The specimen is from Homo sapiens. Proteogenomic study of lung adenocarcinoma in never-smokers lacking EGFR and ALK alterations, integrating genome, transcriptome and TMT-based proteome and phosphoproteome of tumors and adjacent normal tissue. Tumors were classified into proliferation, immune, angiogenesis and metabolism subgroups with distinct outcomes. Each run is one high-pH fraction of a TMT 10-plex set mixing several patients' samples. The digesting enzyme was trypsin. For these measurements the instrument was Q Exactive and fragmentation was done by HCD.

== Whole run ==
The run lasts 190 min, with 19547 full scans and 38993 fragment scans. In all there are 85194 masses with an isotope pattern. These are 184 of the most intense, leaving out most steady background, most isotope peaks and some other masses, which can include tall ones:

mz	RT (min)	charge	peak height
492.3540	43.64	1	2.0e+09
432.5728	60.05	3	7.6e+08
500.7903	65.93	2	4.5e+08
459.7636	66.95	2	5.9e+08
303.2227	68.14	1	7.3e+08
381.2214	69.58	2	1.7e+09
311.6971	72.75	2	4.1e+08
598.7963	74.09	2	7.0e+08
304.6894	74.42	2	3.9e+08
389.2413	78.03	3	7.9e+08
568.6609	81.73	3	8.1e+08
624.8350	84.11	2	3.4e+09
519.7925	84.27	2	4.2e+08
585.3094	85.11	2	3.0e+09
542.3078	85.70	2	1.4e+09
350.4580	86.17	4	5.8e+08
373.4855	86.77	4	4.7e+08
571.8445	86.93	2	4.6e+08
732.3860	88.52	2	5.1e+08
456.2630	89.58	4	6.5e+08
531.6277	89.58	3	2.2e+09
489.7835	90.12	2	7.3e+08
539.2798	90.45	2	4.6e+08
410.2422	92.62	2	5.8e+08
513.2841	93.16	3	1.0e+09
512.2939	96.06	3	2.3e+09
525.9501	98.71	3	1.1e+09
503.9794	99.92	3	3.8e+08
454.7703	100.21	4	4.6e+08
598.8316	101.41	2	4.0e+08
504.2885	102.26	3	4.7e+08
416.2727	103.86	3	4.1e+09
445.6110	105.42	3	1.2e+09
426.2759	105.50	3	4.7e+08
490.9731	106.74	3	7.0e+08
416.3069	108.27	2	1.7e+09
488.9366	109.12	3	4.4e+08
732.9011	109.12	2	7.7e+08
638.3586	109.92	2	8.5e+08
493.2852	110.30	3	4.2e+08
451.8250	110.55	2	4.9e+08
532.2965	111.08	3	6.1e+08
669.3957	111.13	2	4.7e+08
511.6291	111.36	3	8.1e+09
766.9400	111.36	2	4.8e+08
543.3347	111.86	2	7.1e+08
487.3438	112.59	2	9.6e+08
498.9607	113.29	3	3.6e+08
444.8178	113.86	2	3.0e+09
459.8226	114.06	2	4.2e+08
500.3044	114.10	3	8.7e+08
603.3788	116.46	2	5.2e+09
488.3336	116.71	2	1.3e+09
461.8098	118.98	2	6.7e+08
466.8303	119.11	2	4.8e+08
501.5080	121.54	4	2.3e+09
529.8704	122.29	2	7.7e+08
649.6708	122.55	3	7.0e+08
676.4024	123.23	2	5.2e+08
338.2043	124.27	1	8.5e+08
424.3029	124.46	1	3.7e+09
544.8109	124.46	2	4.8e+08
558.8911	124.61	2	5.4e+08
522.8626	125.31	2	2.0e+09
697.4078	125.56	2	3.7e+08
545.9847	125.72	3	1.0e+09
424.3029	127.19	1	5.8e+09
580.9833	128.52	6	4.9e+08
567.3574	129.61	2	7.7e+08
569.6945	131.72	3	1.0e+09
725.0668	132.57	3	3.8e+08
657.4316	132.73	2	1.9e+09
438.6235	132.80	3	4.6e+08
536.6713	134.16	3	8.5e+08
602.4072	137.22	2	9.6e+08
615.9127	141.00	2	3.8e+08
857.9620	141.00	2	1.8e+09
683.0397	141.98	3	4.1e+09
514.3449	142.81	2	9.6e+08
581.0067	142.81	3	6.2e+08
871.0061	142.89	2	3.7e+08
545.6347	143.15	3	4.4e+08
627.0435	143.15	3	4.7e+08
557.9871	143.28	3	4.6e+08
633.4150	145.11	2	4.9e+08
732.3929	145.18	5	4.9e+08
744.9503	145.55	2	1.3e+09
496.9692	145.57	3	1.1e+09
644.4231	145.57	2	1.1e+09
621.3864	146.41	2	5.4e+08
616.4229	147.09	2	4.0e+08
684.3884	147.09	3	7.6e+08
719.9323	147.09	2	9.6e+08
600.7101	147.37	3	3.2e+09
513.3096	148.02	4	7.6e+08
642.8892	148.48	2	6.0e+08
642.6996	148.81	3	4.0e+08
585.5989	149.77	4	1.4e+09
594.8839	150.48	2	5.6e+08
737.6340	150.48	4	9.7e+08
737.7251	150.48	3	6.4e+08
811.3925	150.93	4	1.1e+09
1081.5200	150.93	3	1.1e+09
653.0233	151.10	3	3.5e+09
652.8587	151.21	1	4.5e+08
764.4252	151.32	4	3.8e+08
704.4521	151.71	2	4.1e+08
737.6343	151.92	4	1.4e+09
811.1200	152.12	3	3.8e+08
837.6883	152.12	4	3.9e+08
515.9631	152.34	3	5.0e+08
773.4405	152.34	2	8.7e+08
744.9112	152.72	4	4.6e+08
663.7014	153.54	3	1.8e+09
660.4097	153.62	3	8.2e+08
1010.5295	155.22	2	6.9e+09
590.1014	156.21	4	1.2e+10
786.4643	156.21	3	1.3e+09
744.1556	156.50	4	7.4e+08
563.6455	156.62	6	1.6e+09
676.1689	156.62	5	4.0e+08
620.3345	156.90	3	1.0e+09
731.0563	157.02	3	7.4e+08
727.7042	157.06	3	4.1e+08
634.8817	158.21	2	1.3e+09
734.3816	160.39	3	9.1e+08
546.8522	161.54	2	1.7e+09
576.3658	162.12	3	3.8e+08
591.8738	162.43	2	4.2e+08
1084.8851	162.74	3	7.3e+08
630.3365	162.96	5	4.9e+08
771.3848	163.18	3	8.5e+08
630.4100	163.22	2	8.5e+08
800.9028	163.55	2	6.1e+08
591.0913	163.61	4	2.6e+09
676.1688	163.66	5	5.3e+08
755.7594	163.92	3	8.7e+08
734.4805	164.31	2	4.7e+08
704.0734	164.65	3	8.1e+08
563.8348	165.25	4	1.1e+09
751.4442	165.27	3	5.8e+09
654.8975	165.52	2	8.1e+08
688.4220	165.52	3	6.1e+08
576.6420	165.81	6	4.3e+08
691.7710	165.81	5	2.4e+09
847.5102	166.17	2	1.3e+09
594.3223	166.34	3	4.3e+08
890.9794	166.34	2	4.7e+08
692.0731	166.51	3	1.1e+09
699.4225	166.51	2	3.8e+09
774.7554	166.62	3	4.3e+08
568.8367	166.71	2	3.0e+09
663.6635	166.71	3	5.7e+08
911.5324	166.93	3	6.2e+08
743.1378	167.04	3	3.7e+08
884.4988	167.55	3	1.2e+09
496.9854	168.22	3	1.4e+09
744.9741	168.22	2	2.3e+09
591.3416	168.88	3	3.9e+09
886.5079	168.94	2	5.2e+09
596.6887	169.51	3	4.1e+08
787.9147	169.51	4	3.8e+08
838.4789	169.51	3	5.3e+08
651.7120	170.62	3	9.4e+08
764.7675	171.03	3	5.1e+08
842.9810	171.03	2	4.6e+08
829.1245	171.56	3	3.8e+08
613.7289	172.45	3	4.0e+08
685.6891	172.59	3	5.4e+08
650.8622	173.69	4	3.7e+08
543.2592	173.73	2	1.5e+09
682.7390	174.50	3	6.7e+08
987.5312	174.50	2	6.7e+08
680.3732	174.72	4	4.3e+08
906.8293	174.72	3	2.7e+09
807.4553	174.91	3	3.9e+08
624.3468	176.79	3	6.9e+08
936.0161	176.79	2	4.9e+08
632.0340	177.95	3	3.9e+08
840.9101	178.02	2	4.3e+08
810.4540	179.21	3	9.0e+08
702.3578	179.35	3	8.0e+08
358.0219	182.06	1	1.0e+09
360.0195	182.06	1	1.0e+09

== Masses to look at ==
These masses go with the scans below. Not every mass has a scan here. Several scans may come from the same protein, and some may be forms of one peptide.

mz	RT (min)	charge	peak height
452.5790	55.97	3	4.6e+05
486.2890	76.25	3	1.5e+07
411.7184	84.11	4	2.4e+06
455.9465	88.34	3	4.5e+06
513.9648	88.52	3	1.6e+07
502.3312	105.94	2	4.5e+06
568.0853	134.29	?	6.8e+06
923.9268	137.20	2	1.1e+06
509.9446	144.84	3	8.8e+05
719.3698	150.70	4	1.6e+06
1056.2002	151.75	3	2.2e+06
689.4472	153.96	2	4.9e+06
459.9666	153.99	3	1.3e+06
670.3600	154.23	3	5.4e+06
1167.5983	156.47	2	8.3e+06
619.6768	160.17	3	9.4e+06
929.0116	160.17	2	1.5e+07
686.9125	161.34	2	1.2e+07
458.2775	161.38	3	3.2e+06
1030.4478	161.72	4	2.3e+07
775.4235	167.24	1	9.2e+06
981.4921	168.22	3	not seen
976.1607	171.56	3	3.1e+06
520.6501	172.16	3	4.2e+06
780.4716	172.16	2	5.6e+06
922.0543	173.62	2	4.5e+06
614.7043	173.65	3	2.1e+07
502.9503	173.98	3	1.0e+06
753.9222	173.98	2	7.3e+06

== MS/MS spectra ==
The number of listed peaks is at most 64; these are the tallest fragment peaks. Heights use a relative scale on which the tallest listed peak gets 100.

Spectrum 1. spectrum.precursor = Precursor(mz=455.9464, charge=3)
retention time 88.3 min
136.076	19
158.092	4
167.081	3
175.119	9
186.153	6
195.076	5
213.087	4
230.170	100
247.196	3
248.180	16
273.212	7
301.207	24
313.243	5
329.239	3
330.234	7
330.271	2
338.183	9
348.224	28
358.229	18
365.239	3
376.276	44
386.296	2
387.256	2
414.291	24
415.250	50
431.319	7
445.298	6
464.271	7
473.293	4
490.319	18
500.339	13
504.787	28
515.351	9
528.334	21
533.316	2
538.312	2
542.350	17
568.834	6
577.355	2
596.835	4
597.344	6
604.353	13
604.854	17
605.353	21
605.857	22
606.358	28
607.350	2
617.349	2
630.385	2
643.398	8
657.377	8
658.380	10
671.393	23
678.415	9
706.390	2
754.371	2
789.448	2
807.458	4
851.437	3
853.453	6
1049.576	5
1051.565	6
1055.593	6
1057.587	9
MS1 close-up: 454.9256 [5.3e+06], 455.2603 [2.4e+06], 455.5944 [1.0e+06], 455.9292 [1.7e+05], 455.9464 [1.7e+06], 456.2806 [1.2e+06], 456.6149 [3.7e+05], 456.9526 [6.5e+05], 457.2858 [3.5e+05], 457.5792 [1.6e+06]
Top hit: (tmt)-ALQEYRK(tmt) (0.90)
Protein: Clusterin (CLU, P10909)
Fragment assignments: cleaved tag (230.170), y1 (376.276), y3²⁺ (348.224), b2 (414.291), b1 (301.207), b4 (671.393), imm Y (136.076), b3 (542.350), y3-NH3 (678.415), y2-NH3 (515.351), a4 (643.398), a1 (273.212), y4-NH3 (807.458), a2 (386.296), y6²⁺ (533.316)

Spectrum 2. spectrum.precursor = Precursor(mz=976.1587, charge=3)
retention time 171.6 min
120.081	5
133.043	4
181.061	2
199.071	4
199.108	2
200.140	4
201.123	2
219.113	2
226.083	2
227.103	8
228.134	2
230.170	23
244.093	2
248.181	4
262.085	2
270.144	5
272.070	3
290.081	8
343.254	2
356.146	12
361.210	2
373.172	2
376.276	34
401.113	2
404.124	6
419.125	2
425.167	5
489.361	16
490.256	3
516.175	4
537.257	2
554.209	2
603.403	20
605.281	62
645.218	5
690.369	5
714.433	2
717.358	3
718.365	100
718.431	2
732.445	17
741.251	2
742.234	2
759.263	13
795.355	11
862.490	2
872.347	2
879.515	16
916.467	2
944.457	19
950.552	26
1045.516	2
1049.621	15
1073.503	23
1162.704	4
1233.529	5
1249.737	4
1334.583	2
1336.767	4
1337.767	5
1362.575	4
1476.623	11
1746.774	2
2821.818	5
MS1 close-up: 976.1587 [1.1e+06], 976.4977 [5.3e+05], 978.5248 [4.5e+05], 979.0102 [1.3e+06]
Top hit: (tmt)-MEDIPEEC(cam)ENISSLVAFENLK(tmt) selected as M+1 (0.99)
Protein: Protein mono-ADP-ribosyltransferase PARP14 (PARP14, Q460N5)
Fragment assignments: b4 (718.365), b3 (605.281), y1 (376.276), y6 (950.552), b7 (1073.503), cleaved tag (230.170), y3 (603.403), b6 (944.457), y4 (732.445), y5 (879.515), y2 (489.361), y7 (1049.621), int(PEEC(cam)EN) (759.263), int(PEE) (356.146), b10 (1476.623), int(EC(cam)) (290.081), int(PE) (227.103), int(C(cam)EN) (404.124), b8 (1233.529), int(PEEC(cam)E) (645.218), y10+i (1337.767), imm F (120.081), a4 (690.369), int(PEEC(cam)) (516.175), y10 (1336.767), int(NI-CO) (200.140), b9 (1362.575), y8 (1162.704), imm C(cam) (133.043), y9 (1249.737), int(EC(cam)-H2O) (272.070), b2 (490.256), int(EN-H2O) (226.083), int(EN) (244.093), int(PE-CO) (199.108), int(NI) (228.134), int(EEC(cam)) (419.125), int(EC(cam)-CO) (262.085), a6 (916.467), int(EEC(cam)-H2O) (401.113), a9 (1334.583), y4-H2O (714.433), int(IS) (201.123), int(AF) (219.113), y5-NH3 (862.490), b1 (361.210)

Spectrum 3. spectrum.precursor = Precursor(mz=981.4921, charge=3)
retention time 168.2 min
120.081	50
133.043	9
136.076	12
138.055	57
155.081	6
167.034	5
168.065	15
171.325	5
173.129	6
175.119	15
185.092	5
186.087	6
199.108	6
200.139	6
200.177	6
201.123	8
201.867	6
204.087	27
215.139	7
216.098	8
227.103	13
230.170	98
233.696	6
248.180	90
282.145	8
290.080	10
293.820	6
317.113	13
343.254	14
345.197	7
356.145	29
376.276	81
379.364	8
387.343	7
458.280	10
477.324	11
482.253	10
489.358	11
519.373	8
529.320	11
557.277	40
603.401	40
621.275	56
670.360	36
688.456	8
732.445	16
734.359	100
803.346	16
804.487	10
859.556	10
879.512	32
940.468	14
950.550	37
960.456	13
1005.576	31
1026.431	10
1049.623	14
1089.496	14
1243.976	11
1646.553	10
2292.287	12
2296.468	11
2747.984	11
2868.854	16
Top hit: (tmt)-M(ox)EDIPEEC(cam)ENISSLVAFENLK(tmt) selected as M+1 (0.99)
Protein: Protein mono-ADP-ribosyltransferase PARP14 (PARP14, Q460N5)
Fragment assignments: b4 (734.359), cleaved tag (230.170), y1 (376.276), b3 (621.275), imm F (120.081), b3-CH4SO (557.277), y3 (603.401), y6 (950.550), b4-CH4SO (670.360), y5 (879.512), int(PEE) (356.145), y4 (732.445), y7 (1049.623), b7 (1089.496), b6 (960.456), y2 (489.358), imm C(cam) (133.043)

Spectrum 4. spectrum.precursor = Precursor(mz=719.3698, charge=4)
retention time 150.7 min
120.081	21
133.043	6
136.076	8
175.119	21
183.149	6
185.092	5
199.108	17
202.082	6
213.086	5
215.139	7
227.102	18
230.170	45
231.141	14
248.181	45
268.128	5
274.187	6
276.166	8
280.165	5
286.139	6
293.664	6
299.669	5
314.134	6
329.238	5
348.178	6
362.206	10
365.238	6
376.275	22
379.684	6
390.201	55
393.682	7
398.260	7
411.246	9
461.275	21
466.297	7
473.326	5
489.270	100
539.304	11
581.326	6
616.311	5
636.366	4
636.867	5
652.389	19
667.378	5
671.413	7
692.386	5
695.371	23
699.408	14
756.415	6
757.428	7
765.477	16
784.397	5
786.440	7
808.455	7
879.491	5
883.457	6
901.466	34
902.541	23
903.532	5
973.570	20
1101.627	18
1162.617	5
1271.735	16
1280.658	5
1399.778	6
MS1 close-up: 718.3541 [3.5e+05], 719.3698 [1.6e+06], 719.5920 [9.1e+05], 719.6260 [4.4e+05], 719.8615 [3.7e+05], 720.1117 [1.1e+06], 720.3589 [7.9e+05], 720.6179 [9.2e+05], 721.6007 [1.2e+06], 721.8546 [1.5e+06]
Top hit: (tmt)-C(cam)VPLSDPESNFQGLQAHLLQHVR (0.90)
Protein: GDH/6PGL endoplasmic bifunctional protein (H6PD, O95479)
Fragment assignments: b2 (489.270), b1 (390.201), cleaved tag (230.170), b6 (901.466), y7 (902.541), y1 (175.119), imm F (120.081), a2 (461.275), y8 (973.570), y5 (652.389), int(PE) (227.102), y9 (1101.627), int(PE-CO) (199.108), y11 (1271.735), y6 (765.477), b4 (699.408), y4 (539.304), a1 (362.206), y3 (411.246), a4 (671.413), b5 (786.440), int(SN) (202.082), y12 (1399.778), y2 (274.187), b6-H2O (883.457), int(PES) (314.134), imm C(cam) (133.043), y11²⁺+i (636.867), int(DP) (213.086), int(DP-CO) (185.092), y11²⁺ (636.366)

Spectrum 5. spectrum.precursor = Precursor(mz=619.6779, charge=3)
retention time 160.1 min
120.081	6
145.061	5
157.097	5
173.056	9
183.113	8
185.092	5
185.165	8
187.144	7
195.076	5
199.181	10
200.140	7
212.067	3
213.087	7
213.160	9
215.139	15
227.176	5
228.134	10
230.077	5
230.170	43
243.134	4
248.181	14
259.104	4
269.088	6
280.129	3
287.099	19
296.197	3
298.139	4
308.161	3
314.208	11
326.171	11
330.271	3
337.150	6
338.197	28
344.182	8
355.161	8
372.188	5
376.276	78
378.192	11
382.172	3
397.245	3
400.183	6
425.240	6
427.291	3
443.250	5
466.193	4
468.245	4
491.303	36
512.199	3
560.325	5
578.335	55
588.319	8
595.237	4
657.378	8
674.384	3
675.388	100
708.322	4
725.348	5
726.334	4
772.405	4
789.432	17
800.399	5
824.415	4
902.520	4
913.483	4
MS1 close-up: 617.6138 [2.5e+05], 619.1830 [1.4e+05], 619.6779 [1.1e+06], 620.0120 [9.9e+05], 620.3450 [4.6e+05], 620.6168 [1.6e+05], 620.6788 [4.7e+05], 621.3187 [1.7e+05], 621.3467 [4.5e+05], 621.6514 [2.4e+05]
Top hit: GDNLETLVLLNPSDK(tmt) (0.99)
Protein: Microtubule-associated protein 1S (MAP1S, Q66K74)
Fragment assignments: y4 (675.388), y1 (376.276), y3 (578.335), cleaved tag (230.170), y2 (491.303), y4²⁺ (338.197), b3 (287.099), y5 (789.432), int(TL) (215.139), int(TLV) (314.208), int(LET-H2O) (326.171), int(NL) (228.134), int(LL-CO) (199.181), int(LV) (213.160), b2 (173.056), int(LV-CO) (185.165), int(LET) (344.182), y4-H2O (657.378), int(NL-CO) (200.140), int(TL-CO) (187.144), b3-H2O (269.088), b4 (400.183), a4 (372.188), int(PS) (185.092), int(PS-CO) (157.097), y3-H2O (560.325), int(LL) (227.176), int(DN) (230.077), a2 (145.061), b7-H2O (725.348), y6-NH3²⁺ (443.250), y5-NH3 (772.405), b8-H2O (824.415), y6 (902.520), b7-NH3 (726.334), a3 (259.104), int(LE) (243.134), int(TLV-H2O) (296.197), int(TLVL) (427.291), b4-H2O (382.172), b5-NH3 (512.199)

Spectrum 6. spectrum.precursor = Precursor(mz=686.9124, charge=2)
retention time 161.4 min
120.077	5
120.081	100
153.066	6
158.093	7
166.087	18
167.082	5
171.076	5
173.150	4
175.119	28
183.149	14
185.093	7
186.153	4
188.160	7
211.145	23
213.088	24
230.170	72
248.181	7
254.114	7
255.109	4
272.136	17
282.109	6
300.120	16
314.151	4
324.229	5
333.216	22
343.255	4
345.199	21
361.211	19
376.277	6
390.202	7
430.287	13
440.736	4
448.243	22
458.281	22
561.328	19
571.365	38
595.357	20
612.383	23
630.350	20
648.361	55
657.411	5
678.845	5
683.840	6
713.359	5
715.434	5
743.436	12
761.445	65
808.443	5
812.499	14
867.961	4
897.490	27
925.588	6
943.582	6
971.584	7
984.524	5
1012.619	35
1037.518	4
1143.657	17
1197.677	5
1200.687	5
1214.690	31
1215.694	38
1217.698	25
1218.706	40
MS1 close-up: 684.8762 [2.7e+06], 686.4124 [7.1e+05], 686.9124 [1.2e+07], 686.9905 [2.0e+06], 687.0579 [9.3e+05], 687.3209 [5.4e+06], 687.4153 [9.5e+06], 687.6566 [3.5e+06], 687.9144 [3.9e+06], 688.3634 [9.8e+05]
Top hit: (tmt)-MSLSLPLINR (0.99)
Protein: GDH/6PGL endoplasmic bifunctional protein (H6PD, O95479)
Fragment assignments: cleaved tag (230.170), b5 (761.445), b4 (648.361), y9 (1012.619), y1 (175.119), y5 (612.383), b2 (448.243), a1 (333.216), b4-H2O (630.350), y5-NH3 (595.357), b1 (361.211), b3 (561.328), y2-NH3 (272.136), y7 (812.499), b5-H2O (743.436), b7 (971.584), y1-NH3 (158.093), y8 (925.588), a7 (943.582), int(LPL) (324.229)

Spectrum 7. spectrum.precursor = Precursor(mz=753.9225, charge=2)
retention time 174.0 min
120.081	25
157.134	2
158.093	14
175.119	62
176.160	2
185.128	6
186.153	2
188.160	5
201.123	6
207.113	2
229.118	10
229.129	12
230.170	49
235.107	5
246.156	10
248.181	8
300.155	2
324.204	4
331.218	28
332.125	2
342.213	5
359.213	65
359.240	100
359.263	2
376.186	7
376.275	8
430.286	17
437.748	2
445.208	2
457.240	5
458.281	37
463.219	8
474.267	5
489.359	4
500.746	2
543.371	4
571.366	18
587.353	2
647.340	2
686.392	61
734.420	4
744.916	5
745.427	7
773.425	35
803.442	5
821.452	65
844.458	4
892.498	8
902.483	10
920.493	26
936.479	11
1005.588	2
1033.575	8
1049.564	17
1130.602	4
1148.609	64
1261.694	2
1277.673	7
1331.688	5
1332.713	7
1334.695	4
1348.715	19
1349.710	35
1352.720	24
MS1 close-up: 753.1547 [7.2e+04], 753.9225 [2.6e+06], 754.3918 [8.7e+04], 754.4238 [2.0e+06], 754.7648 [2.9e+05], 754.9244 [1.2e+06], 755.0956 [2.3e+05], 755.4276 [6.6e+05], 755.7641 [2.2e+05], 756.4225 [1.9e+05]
Top hit: (tmt)-EVLDSFLDLAR (0.99)
Protein: Neutral amino acid transporter B(0) (SLC1A5, Q15758)
Fragment assignments: y3 (359.240), b1 (359.213), y7 (821.452), b8 (1148.609), y1 (175.119), b4 (686.392), cleaved tag (230.170), b2 (458.281), b5 (773.425), a1 (331.218), b6 (920.493), imm F (120.081), b3 (571.366), a2 (430.286), y9 (1049.564), y1-NH3 (158.093), y2-NH3 (229.129), y8 (936.479), int(LD) (229.118), b6-H2O (902.483), y2 (246.156), b7 (1033.575), int(LDSF) (463.219), a6 (892.498), int(FLD) (376.186), a5 (745.427), int(LD-CO) (201.123), int(LA) (185.128), y3-NH3 (342.213), p-H2O²⁺ (744.916), y4-NH3 (457.240), y4 (474.267), y7-H2O (803.442), int(SF) (235.107), y6 (734.420), b8-H2O (1130.602), a3 (543.371), int(DLA) (300.155), int(LA-CO) (157.134), int(SF-CO) (207.113), a7 (1005.588), b9 (1261.694), y5 (587.353)

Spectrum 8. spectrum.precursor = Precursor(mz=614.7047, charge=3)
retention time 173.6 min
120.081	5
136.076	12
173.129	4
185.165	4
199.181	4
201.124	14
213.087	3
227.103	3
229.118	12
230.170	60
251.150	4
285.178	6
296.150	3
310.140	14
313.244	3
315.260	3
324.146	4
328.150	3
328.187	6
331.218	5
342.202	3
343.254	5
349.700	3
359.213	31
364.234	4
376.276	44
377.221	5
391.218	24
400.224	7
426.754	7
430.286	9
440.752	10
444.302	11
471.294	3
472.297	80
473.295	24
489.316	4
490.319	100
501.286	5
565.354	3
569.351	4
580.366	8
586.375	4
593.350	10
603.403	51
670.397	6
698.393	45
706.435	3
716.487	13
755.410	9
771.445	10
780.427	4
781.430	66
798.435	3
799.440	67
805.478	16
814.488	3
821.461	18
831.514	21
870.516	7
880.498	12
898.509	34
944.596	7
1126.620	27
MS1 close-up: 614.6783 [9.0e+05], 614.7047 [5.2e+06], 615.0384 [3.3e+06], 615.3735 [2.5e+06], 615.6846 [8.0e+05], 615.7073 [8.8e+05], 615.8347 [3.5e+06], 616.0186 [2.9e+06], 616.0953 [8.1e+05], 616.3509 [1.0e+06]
Top hit: (tmt)-ELPETVIDLLNK(tmt) (0.99)
Protein: TBC domain-containing protein kinase-like protein (TBCK, Q8TEA7)
Fragment assignments: y2 (490.319), b2 (472.297), b5 (799.440), b5-H2O (781.430), cleaved tag (230.170), y3 (603.403), b4 (698.393), y1 (376.276), b6 (898.509), b1 (359.213), b8 (1126.620), y2-NH3 (473.295), y5 (831.514), int(PET-H2O) (310.140), int(TV) (201.124), y4 (716.487), int(ID) (229.118), b6-H2O (880.498), a2 (444.302), a5 (771.445), a6 (870.516), y6 (944.596), int(VID) (328.187), a4 (670.397), a1 (331.218), int(TV-CO) (173.129), b3 (569.351), y3-NH3 (586.375), int(PE) (227.103), int(PET) (328.150), int(IDL) (342.202), y5-NH3 (814.488)

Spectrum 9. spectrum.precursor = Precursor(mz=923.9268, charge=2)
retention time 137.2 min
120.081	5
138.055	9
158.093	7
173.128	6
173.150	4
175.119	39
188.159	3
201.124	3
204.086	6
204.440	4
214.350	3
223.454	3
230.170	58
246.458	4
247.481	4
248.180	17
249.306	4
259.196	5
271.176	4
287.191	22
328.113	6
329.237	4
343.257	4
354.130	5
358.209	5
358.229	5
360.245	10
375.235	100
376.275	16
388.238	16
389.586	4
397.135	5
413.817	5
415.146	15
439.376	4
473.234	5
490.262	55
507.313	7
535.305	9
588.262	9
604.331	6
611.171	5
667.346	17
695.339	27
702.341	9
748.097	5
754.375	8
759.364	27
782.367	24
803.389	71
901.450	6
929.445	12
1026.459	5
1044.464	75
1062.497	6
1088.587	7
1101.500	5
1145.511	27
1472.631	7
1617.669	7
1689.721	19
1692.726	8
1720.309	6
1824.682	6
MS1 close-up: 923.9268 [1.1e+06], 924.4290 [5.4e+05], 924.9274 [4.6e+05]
Top hit: (tmt)-GTFC(cam)SFDTPDDSIR (0.99)
Protein: 4-aminobutyrate aminotransferase, mitochondrial (ABAT, P80404)
Fragment assignments: y3 (375.235), b7 (1044.464), y7 (803.389), cleaved tag (230.170), y4 (490.262), y1 (175.119), b8 (1145.511), b4 (695.339), b5 (782.367), b1 (287.191), a4 (667.346), b2 (388.238), int(PDDS) (415.146), b6 (929.445), a2 (360.245), y6 (702.341), b3 (535.305), y5-NH3 (588.262), a5 (754.375), y1-NH3 (158.093), a3 (507.313), b11 (1472.631), int(PDD) (328.113), int(SI-CO) (173.128), b7-H2O (1026.459), imm F (120.081), y4-NH3 (473.234), y3-NH3 (358.209), a1 (259.196), y2-NH3 (271.176), int(SI) (201.124)

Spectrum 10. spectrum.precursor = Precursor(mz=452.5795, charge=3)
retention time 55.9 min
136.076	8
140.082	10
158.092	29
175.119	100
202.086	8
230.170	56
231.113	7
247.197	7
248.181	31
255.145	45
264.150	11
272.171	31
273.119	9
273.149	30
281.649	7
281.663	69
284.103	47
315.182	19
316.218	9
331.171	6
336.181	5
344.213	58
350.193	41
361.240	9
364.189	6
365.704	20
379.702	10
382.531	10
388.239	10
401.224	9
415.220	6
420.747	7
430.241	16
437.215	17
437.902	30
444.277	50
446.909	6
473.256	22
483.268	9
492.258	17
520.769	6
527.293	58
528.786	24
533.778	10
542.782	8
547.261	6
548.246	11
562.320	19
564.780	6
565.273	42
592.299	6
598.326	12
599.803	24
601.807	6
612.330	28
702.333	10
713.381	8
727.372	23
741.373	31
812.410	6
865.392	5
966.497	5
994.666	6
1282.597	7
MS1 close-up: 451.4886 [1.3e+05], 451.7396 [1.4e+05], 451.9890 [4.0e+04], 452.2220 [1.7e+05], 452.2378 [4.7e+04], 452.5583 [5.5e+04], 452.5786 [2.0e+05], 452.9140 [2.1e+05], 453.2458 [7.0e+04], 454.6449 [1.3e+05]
Top hit: (tmt)-NEREAPGTPR (0.99)
Protein: NHS-like protein 3 (NHSL3, Q9P206)
Fragment assignments: y1 (175.119), b1 (344.213), y5 (527.293), cleaved tag (230.170), y2-NH3 (255.145), b4-NH3 (741.373), y2 (272.171), y1-NH3 (158.092), b3-NH3 (612.330), y7 (727.372), b2 (473.256), b3²⁺ (315.182), b7²⁺ (492.258), y4 (430.241), y6 (598.326), y5²⁺ (264.150), b8-H2O²⁺ (533.778), b4²⁺ (379.702), a1 (316.218), b8²⁺ (542.782), b5-NH3 (812.410), y7²⁺ (364.189), b5²⁺ (415.220)

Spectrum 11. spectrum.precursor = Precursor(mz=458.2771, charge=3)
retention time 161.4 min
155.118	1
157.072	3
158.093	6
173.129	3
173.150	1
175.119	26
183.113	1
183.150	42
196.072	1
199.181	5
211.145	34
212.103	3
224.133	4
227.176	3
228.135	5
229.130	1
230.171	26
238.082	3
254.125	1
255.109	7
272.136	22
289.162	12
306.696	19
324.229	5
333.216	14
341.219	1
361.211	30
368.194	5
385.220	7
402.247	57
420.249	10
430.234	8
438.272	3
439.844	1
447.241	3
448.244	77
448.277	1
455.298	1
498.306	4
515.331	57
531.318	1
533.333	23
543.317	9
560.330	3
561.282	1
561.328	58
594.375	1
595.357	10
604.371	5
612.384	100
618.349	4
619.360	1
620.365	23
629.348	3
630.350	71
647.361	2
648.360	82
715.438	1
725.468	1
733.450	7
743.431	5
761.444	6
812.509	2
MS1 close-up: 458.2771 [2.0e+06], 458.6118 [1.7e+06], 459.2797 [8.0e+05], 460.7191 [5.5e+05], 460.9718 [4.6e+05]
The same neutral mass as scan 6, at another charge and at about the same time. Recurring here: that scan's b1, b2, b3, b4, b5, y1 and y5.
Top hit: (tmt)-MSLSLPLINR (0.99)
Protein: GDH/6PGL endoplasmic bifunctional protein (H6PD, O95479)
Fragment assignments: y5 (612.384), b4 (648.360), b2 (448.244), b4-H2O (630.350), b3 (561.328), y3 (402.247), y4 (515.331), int(LP-CO) (183.150), int(LP) (211.145), b1 (361.211), cleaved tag (230.171), y1 (175.119), a3 (533.333), a4 (620.365), y2-NH3 (272.136), y5²⁺ (306.696), a1 (333.216), y2 (289.162), y5-NH3 (595.357), a2 (420.249), b3-H2O (543.317), b2-H2O (430.234), y3-NH3 (385.220), a5 (733.450), y1-NH3 (158.093), b5 (761.444), int(LPL) (324.229), int(LI-CO) (199.181), b5-H2O (743.431), int(IN) (228.135), y4-NH3 (498.306), int(LI) (227.176), int(PLIN) (438.272), y6 (725.468), int(LIN) (341.219)

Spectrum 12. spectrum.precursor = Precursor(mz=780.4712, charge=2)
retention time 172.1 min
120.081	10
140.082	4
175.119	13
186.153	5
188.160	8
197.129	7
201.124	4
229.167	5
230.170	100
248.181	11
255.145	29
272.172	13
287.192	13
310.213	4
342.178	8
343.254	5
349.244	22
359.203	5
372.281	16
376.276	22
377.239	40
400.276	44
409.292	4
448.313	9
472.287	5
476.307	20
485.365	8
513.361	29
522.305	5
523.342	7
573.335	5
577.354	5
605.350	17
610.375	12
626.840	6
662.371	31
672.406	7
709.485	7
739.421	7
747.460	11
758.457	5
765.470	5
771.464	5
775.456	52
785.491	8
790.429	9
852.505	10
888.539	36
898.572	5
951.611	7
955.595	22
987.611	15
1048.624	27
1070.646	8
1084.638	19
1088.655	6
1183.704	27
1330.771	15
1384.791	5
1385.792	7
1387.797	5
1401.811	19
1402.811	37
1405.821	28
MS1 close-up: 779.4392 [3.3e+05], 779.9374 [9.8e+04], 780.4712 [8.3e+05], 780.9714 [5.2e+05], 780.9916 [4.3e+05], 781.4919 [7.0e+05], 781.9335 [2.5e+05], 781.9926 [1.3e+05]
Top hit: (tmt)-FVEGLIVTLSPR (0.99)
Protein: Symplekin (SYMPK, Q92797)
Fragment assignments: cleaved tag (230.170), b5 (775.456), b1 (377.239), b6 (888.539), b4 (662.371), y2-NH3 (255.145), y11 (1183.704), y9 (955.595), a1 (349.244), b2 (476.307), y10 (1084.638), b3 (605.350), b7 (987.611), y2 (272.172), y1 (175.119), a5 (747.460), imm F (120.081), a2 (448.313), y3-NH3 (342.178), y7 (785.491), b8-H2O (1070.646), y6 (672.406), b8 (1088.655), y3 (359.203), p-H2O²⁺ (771.464), y5 (573.335), a3 (577.354), y4 (472.287), y8 (898.572), int(VT) (201.124)

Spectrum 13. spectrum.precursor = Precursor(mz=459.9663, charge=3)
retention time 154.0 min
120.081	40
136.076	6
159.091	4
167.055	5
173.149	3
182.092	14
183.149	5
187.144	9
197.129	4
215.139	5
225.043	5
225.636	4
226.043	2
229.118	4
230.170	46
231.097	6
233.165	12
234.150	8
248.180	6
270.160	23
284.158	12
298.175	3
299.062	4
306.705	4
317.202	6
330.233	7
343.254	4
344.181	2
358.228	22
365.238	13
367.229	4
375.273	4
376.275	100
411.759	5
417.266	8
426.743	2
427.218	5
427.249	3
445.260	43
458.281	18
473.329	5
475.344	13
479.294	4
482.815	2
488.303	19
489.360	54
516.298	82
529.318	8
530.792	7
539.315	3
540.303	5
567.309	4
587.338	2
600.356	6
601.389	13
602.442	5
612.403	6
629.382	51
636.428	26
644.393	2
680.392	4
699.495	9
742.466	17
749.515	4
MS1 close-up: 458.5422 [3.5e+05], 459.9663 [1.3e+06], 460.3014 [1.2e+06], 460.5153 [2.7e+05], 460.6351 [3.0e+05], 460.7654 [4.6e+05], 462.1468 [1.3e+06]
Top hit: (tmt)-SQALLFIK(tmt) (0.99)
Protein: Symplekin (SYMPK, Q92797)
Fragment assignments: y1 (376.275), b3 (516.298), y2 (489.360), b4 (629.382), cleaved tag (230.170), b2 (445.260), imm F (120.081), y3 (636.428), a3 (488.303), b5 (742.466), a4 (601.389), a2 (417.266), b1 (317.202), y4 (749.515), b2-H2O (427.249)

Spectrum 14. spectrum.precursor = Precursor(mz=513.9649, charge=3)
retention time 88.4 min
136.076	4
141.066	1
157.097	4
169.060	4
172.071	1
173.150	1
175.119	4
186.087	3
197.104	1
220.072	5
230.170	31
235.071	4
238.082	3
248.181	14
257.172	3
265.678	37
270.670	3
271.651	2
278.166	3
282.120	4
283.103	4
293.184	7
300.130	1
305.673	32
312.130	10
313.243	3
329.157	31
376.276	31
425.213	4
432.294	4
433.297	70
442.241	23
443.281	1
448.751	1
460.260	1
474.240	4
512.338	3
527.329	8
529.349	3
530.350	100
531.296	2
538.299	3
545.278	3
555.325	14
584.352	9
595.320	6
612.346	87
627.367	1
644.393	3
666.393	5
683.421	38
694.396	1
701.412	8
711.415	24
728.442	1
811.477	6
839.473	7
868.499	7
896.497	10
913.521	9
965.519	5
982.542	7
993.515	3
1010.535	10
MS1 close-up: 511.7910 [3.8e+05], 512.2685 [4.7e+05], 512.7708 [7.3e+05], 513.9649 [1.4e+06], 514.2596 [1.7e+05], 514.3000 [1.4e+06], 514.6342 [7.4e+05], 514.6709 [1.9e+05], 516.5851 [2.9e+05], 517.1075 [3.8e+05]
Top hit: RGDIIGVQGNPGK(tmt) (0.99)
Protein: Lysine--tRNA ligase (KARS1, Q15046)
Fragment assignments: y3 (530.350), b6 (612.346), y2 (433.297), a7 (683.421), y3²⁺ (265.678), cleaved tag (230.170), b3 (329.157), y1 (376.276), b7 (711.415), b4 (442.241), b5 (555.325), b10 (1010.535), b3-NH3 (312.130), b9 (896.497), a6 (584.352), y5 (701.412), a5 (527.329), a9 (868.499), b8 (839.473), a10 (982.542), b6-NH3 (595.320), a8 (811.477), b4-NH3 (425.213), int(GV) (157.097), int(QG) (186.087), y4 (644.393), b5-NH3 (538.299), y3-H2O (512.338), b5²⁺ (278.166), b10-NH3 (993.515), int(QGN) (300.130), b2-NH3 (197.104), y4-NH3 (627.367), int(GN) (172.071), b9²⁺ (448.751)

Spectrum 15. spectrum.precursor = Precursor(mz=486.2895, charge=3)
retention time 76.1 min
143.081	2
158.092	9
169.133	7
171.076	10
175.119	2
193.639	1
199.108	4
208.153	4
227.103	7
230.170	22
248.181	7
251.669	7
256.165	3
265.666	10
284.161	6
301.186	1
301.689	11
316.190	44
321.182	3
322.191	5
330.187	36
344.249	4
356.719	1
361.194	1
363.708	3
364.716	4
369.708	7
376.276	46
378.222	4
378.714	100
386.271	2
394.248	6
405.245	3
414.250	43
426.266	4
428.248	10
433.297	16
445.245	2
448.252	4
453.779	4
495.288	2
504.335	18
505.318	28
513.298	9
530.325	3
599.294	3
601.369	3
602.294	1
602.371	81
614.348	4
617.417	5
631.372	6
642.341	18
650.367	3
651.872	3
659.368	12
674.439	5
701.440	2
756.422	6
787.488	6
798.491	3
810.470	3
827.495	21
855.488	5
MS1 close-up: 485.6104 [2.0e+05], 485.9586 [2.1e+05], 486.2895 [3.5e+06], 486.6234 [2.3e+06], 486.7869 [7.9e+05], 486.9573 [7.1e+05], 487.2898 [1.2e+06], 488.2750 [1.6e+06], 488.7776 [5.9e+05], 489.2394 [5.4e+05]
Top hit: (tmt)-RGSEPVPEK(tmt) (0.99)
Protein: Stromal membrane-associated protein 2 (SMAP2, Q8WU79)
Fragment assignments: b5²⁺ (378.714), y3 (602.371), y1 (376.276), b4²⁺ (330.187), y2 (505.318), cleaved tag (230.170), a6 (827.495), b4-NH3 (642.341), b4 (659.368), y3²⁺ (301.689), b6²⁺ (428.248), b3²⁺ (265.666), b3-NH3 (513.298), int(EP) (227.103), b5-H2O²⁺ (369.708), a4 (631.372), b5 (756.422), b6 (855.488), int(EP-CO) (199.108), b2-NH3 (426.266), b3 (530.325), y5 (798.491), b4-H2O²⁺ (321.182), b1 (386.271), y4 (701.440), b1²⁺ (193.639)

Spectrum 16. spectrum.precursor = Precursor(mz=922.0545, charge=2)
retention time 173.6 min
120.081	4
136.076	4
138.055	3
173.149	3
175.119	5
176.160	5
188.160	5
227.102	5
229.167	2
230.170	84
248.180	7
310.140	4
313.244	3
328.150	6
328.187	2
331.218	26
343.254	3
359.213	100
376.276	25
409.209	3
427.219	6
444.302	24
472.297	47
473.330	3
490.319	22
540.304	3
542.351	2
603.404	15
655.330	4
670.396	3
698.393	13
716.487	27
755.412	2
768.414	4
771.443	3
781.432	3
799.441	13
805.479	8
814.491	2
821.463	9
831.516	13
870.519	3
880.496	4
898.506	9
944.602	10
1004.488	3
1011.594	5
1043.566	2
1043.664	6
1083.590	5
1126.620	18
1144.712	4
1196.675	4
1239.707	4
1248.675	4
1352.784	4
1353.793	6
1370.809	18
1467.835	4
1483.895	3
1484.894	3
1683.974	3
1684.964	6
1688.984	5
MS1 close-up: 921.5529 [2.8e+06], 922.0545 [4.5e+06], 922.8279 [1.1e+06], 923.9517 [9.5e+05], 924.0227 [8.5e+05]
Top hit: (tmt)-ELPETVIDLLNK(tmt) selected as M+1 (0.99)
Protein: TBC domain-containing protein kinase-like protein (TBCK, Q8TEA7)
Fragment assignments: b1 (359.213), cleaved tag (230.170), b2 (472.297), y4 (716.487), a1 (331.218), y1 (376.276), a2 (444.302), y2 (490.319), b8 (1126.620), y10 (1370.809), y3 (603.404), b4 (698.393), b5 (799.441), y5 (831.516), y6 (944.602), b6 (898.506), int(PETV) (427.219), int(PET) (328.150), y7 (1043.664), y10-NH3 (1353.793), int(PE) (227.102), b7 (1011.594), y8 (1144.712), int(PETVID) (655.330), b6-H2O (880.496), b9 (1239.707), int(PET-H2O) (310.140), b10 (1352.784), a4 (670.396), y11+i (1484.894), int(PETVI) (540.304), a5 (771.443), y11 (1483.895), b5-H2O (781.432), a6 (870.519), y5-NH3 (814.491), int(VID) (328.187)

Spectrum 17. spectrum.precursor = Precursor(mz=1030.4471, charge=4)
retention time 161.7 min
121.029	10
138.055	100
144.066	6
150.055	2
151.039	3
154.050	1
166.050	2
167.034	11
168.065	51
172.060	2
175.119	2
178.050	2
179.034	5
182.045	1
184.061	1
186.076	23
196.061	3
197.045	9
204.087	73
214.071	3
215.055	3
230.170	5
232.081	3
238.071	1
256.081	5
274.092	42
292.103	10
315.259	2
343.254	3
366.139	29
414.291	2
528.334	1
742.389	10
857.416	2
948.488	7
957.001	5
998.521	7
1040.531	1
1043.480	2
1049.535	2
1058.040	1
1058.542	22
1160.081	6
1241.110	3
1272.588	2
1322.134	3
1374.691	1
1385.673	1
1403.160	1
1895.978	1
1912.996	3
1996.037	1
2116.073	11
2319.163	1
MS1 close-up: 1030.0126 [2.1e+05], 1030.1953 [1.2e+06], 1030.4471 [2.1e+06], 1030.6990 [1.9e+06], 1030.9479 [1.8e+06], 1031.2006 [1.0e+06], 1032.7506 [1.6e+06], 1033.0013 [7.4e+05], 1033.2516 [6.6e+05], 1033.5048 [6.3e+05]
Top hit: (tmt)-LAN(HexNAc4Hex5NeuAc2)LTQGEDQYYLR selected as M+1 (0.90)
Protein: Clusterin (CLU, P10909)
Fragment assignments: HexNAc fragment (138.055), HexNAc (204.087), HexNAc-2H2O (168.065), NeuAc-H2O (274.092), HexHexNAc (366.139), HexNAc-H2O (186.076), Y1²⁺ (1058.542), Y1 (2116.073), NeuAc (292.103), y5 (742.389), Y2²⁺ (1160.081), HexNAc fragment (144.066), Y0²⁺ (957.001), cleaved tag (230.170), Y4²⁺ (1322.134), Y0 (1912.996), Y3²⁺ (1241.110), b1 (343.254), a1 (315.259), y1 (175.119), y10 (1272.588), b2 (414.291), y6 (857.416), y8 (1043.480), b3 (528.334), Y2 (2319.163), Y5²⁺ (1403.160), y11 (1385.673)

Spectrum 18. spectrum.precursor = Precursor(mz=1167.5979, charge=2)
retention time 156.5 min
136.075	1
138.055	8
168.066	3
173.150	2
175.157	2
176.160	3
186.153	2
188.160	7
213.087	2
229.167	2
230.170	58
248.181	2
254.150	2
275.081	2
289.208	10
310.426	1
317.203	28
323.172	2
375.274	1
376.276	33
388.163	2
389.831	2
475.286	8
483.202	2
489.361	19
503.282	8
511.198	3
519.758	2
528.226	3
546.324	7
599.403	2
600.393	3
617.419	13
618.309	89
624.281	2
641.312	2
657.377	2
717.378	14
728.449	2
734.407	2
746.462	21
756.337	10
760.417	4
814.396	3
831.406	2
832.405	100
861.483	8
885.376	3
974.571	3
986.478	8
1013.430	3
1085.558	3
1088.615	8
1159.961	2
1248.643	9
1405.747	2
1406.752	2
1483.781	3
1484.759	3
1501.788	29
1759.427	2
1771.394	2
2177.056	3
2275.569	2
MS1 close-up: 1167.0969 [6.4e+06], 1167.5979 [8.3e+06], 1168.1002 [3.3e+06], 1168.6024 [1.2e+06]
Top hit: (tmt)-SWDVDPGVC(cam)NLDEQLK(tmt) selected as M+1 (0.99)
Protein: Microtubule-associated protein 1S (MAP1S, Q66K74)
Fragment assignments: b5 (832.405), b3 (618.309), cleaved tag (230.170), y1 (376.276), y11 (1501.788), b1 (317.203), y4 (746.462), y2 (489.361), b4 (717.378), y3 (617.419), a1 (289.208), y8 (1248.643), y7 (1088.615), b2 (503.282), y5 (861.483), a2 (475.286), b7 (986.478), y3-NH3 (600.393), b5-H2O (814.396), y6 (974.571), int(PGVC(cam)N) (528.226), y11-H2O (1483.781), y11-NH3 (1484.759), y4-H2O (728.449), int(C(cam)N) (275.081), int(PGVC(cam)NL) (641.312), int(PGV) (254.150), int(C(cam)NL) (388.163), int(DP) (213.087)

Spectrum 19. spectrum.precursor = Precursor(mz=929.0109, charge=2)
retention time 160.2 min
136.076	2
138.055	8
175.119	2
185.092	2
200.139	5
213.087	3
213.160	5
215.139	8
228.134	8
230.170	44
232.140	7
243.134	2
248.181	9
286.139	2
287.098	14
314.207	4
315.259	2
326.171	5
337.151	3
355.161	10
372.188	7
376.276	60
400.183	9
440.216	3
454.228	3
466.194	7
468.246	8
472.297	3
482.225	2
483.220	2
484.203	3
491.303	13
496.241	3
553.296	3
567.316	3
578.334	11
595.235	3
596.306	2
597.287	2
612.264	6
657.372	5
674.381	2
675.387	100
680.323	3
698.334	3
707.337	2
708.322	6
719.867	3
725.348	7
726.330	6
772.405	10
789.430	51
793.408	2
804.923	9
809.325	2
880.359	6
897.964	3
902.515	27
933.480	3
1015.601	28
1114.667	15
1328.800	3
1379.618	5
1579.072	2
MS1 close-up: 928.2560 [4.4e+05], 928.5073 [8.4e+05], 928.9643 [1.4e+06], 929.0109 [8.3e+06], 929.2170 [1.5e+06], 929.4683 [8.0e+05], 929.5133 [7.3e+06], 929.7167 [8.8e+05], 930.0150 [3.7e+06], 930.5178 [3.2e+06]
Same neutral mass as scan 5, at another charge and at about the same time. The peaks in common include that scan's b3, b4, y1, y2, y3, y4, y5 and y6.
Top hit: GDNLETLVLLNPSDK(tmt) (0.99)
Protein: Microtubule-associated protein 1S (MAP1S, Q66K74)
Fragment assignments: y4 (675.387), y1 (376.276), y5 (789.430), cleaved tag (230.170), y7 (1015.601), y6 (902.515), y8 (1114.667), b3 (287.098), y2 (491.303), y3 (578.334), y5-NH3 (772.405), b4 (400.183), int(TL) (215.139), int(NL) (228.134), b7-H2O (725.348), a4 (372.188), b6-H2O (612.264), b7-NH3 (726.330), int(LV) (213.160), int(NL-CO) (200.139), y4-H2O (657.372), int(TLV) (314.207), y10 (1328.800), int(PS) (185.092), int(LE) (243.134)

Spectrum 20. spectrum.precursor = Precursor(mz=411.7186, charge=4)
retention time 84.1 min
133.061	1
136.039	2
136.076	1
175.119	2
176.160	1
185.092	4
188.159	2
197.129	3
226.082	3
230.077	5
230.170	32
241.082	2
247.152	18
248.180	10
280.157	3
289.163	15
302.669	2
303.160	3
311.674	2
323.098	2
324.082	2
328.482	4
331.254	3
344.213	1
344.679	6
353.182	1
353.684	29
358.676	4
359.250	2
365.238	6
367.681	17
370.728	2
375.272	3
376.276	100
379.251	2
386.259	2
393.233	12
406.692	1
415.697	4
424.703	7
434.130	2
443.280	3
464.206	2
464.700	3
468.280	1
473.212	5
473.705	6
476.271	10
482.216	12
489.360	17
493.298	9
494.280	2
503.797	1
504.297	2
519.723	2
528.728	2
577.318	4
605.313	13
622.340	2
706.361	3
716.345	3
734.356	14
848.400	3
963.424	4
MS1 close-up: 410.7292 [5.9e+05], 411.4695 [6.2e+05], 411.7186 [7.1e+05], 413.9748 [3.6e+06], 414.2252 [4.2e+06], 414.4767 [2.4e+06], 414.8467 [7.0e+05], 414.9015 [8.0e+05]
Top hit: (tmt)-VM(ox)EAGDFIC(cam)K(tmt) (0.85) or (tmt)-VM(ox)EAGDFC(cam)IK(tmt) (0.05)
Protein: 3-hydroxy-3-methylglutaryl-CoA lyase, cytoplasmic (HMGCLL1, Q8TB92)
Fragment assignments for the leading candidate: y1 (376.276), cleaved tag (230.170), b3 (605.313), b2 (476.271), a3 (577.318), b6 (848.400), y1-NH3 (359.250)

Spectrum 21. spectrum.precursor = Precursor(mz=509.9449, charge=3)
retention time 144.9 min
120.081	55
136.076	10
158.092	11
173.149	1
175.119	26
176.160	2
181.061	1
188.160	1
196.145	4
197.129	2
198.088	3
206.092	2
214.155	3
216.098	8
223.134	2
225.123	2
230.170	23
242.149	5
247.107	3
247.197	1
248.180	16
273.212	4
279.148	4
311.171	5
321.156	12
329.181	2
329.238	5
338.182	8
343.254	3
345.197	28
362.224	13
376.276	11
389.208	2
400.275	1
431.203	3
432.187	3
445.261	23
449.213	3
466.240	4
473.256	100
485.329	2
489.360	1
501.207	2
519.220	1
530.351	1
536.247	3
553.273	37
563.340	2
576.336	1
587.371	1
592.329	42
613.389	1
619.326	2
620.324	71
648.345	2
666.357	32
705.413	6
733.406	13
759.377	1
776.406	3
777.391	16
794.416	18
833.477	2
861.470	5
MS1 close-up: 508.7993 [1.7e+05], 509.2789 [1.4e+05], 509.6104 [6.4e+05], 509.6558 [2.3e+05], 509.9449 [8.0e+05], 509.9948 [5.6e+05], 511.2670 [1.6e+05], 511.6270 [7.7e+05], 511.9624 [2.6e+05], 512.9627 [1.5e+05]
Top hit: (tmt)-DQFLQLSQYR selected as M+1 (0.99)
Protein: GDH/6PGL endoplasmic bifunctional protein (H6PD, O95479)
Fragment assignments: b2 (473.256), b3 (620.324), imm F (120.081), a3 (592.329), y4 (553.273), y5 (666.357), b1 (345.197), y1 (175.119), cleaved tag (230.170), a2 (445.261), y6 (794.416), y6-NH3 (777.391), b4 (733.406), y2-NH3 (321.156), y1-NH3 (158.092), imm Y (136.076), y2 (338.182), int(SQ) (216.098), a4 (705.413), int(QLS-H2O) (311.171), b5 (861.470), int(LQ) (242.149), y3 (466.240), y3-NH3 (449.213), y6-H2O (776.406), int(LQ-CO) (214.155), int(SQ-H2O) (198.088), y4-NH3 (536.247), a5 (833.477), int(QLS) (329.181), y5-H2O (648.345)

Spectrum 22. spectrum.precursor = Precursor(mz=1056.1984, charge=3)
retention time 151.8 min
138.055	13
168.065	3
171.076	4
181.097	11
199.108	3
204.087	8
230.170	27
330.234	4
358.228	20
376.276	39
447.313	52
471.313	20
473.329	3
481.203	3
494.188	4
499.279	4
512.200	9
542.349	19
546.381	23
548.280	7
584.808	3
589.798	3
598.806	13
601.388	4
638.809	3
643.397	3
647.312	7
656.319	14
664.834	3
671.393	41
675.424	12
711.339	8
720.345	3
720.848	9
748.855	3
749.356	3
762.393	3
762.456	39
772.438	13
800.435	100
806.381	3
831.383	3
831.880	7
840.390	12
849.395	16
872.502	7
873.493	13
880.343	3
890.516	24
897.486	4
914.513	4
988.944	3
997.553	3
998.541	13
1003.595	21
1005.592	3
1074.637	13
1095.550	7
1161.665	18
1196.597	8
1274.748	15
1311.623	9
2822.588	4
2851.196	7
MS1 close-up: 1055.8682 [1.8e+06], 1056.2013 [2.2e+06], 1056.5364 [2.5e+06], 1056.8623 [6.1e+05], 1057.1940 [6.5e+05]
Top hit: (tmt)-QLAEEPM(ox)DTDQGNSMLSAIQSEVAK(tmt) (0.70) or (tmt)-QLAEEPMDTDQGNSM(ox)LSAIQSEVAK(tmt) (0.20)
Protein: a variant or close relative of Ubiquitin carboxyl-terminal hydrolase isozyme L5 (UCHL5, Q9Y5K5)
Fragment assignments for the leading candidate: b5 (800.435), y2 (447.313), b4 (671.393), y5 (762.456), y1 (376.276), cleaved tag (230.170), y6 (890.516), y3 (546.381), y7 (1003.595), b1 (358.228), b2 (471.313), b3 (542.349), y9 (1161.665), y10 (1274.748), y8 (1074.637), y6-NH3 (873.493), a5 (772.438), y4 (675.424), b10-CH4SO (1311.623), b9-CH4SO (1196.597), y6-H2O (872.502), b8-CH4SO (1095.550), a1 (330.234), b6 (897.486), a4 (643.397)

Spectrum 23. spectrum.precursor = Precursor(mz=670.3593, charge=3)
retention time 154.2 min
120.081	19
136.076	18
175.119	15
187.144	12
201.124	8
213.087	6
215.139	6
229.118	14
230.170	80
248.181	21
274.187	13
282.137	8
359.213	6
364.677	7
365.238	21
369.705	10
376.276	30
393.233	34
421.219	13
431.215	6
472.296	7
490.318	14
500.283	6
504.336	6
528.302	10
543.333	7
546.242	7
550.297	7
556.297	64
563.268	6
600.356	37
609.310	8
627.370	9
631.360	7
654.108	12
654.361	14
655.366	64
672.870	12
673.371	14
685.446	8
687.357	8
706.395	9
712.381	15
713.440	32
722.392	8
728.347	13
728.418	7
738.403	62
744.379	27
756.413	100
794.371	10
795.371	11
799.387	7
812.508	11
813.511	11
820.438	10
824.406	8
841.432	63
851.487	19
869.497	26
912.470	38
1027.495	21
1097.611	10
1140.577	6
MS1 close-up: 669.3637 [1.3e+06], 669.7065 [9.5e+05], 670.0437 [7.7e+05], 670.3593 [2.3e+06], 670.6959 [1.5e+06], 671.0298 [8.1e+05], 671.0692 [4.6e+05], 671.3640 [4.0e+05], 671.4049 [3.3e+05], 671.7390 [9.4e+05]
Top hit: (tmt)-YYVTIIDAPGHRDFI (0.99)
Protein: Elongation factor 1-alpha 1 (EEF1A1, P68104) (or a close relative)
Fragment assignments: b4 (756.413), cleaved tag (230.170), b2 (556.297), b3 (655.366), y7 (841.432), b4-H2O (738.403), y8 (912.470), b1 (393.233), y6 (744.379), b5 (869.497), a1 (365.238), y9 (1027.495), imm F (120.081), b5-H2O (851.487), imm Y (136.076), int(ID) (229.118), y7²⁺ (421.219), int(TI-CO) (187.144), a2 (528.302), b7 (1097.611), a3 (627.370), y7-NH3 (824.406), int(VT) (201.124), y5 (687.357), y4 (550.297), a4 (728.418), int(TI) (215.139), y10 (1140.577), int(PGHRD) (563.268)

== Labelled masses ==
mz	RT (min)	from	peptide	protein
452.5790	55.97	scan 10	(tmt)-NEREAPGTPR	NHSL3
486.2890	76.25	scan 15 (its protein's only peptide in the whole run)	(tmt)-RGSEPVPEK(tmt)	SMAP2 (rests on one peptide)
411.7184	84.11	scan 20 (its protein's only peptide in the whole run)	(tmt)-VM(ox)EAGDFIC(cam)K(tmt)	HMGCLL1 (rests on one peptide)
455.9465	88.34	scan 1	(tmt)-ALQEYRK(tmt)	CLU
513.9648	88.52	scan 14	RGDIIGVQGNPGK(tmt)	KARS1
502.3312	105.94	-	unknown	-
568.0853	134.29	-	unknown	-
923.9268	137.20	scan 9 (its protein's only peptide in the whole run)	(tmt)-GTFC(cam)SFDTPDDSIR	ABAT (rests on one peptide)
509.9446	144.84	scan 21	(tmt)-DQFLQLSQYR selected as M+1	H6PD
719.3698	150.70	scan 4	(tmt)-C(cam)VPLSDPESNFQGLQAHLLQHVR	H6PD
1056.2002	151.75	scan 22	(tmt)-QLAEEPM(ox)DTDQGNSMLSAIQSEVAK(tmt) (site uncertain)	a variant or close relative of UCHL5
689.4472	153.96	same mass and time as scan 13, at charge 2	(tmt)-SQALLFIK(tmt)	SYMPK
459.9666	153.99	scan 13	(tmt)-SQALLFIK(tmt)	SYMPK
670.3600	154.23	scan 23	(tmt)-YYVTIIDAPGHRDFI	EEF1A1 (or a close relative)
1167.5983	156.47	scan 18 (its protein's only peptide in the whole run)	(tmt)-SWDVDPGVC(cam)NLDEQLK(tmt) selected as M+1	MAP1S (rests on one peptide)
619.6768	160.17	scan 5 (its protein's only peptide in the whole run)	GDNLETLVLLNPSDK(tmt)	MAP1S (rests on one peptide)
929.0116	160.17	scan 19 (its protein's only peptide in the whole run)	GDNLETLVLLNPSDK(tmt)	MAP1S (rests on one peptide)
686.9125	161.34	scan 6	(tmt)-MSLSLPLINR	H6PD
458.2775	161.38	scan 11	(tmt)-MSLSLPLINR	H6PD
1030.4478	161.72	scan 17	(tmt)-LAN(HexNAc4Hex5NeuAc2)LTQGEDQYYLR selected as M+1	CLU
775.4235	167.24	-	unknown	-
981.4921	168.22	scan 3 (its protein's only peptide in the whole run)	(tmt)-M(ox)EDIPEEC(cam)ENISSLVAFENLK(tmt) selected as M+1	PARP14 (rests on one peptide)
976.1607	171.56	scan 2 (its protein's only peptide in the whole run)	(tmt)-MEDIPEEC(cam)ENISSLVAFENLK(tmt) selected as M+1	PARP14 (rests on one peptide)
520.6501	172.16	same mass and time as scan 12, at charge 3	(tmt)-FVEGLIVTLSPR	SYMPK
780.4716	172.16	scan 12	(tmt)-FVEGLIVTLSPR	SYMPK
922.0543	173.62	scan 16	(tmt)-ELPETVIDLLNK(tmt) selected as M+1	TBCK
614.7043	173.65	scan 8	(tmt)-ELPETVIDLLNK(tmt)	TBCK
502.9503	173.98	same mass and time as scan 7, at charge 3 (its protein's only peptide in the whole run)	(tmt)-EVLDSFLDLAR	SLC1A5 (rests on one peptide)
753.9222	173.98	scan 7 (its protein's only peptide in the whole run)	(tmt)-EVLDSFLDLAR	SLC1A5 (rests on one peptide)

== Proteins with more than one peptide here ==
- Scans 1 and 17: 2 peptides of Clusterin (CLU, P10909). These scans cover residues 372-385 and 438-444 of its 449 residues.
- Scans 4, 6, 11 and 21: 3 peptides of GDH/6PGL endoplasmic bifunctional protein (H6PD, O95479). These scans cover residues 100-109, 623-645 and 729-738 of its 791 residues.
- Scans 5, 18 and 19: 2 peptides of Microtubule-associated protein 1S (MAP1S, Q66K74). These scans cover residues 43-58 and 82-96 of its 1059 residues.
- Scans 12 and 13: 2 peptides of Symplekin (SYMPK, Q92797). These scans cover residues 186-197 and 730-737 of its 1274 residues.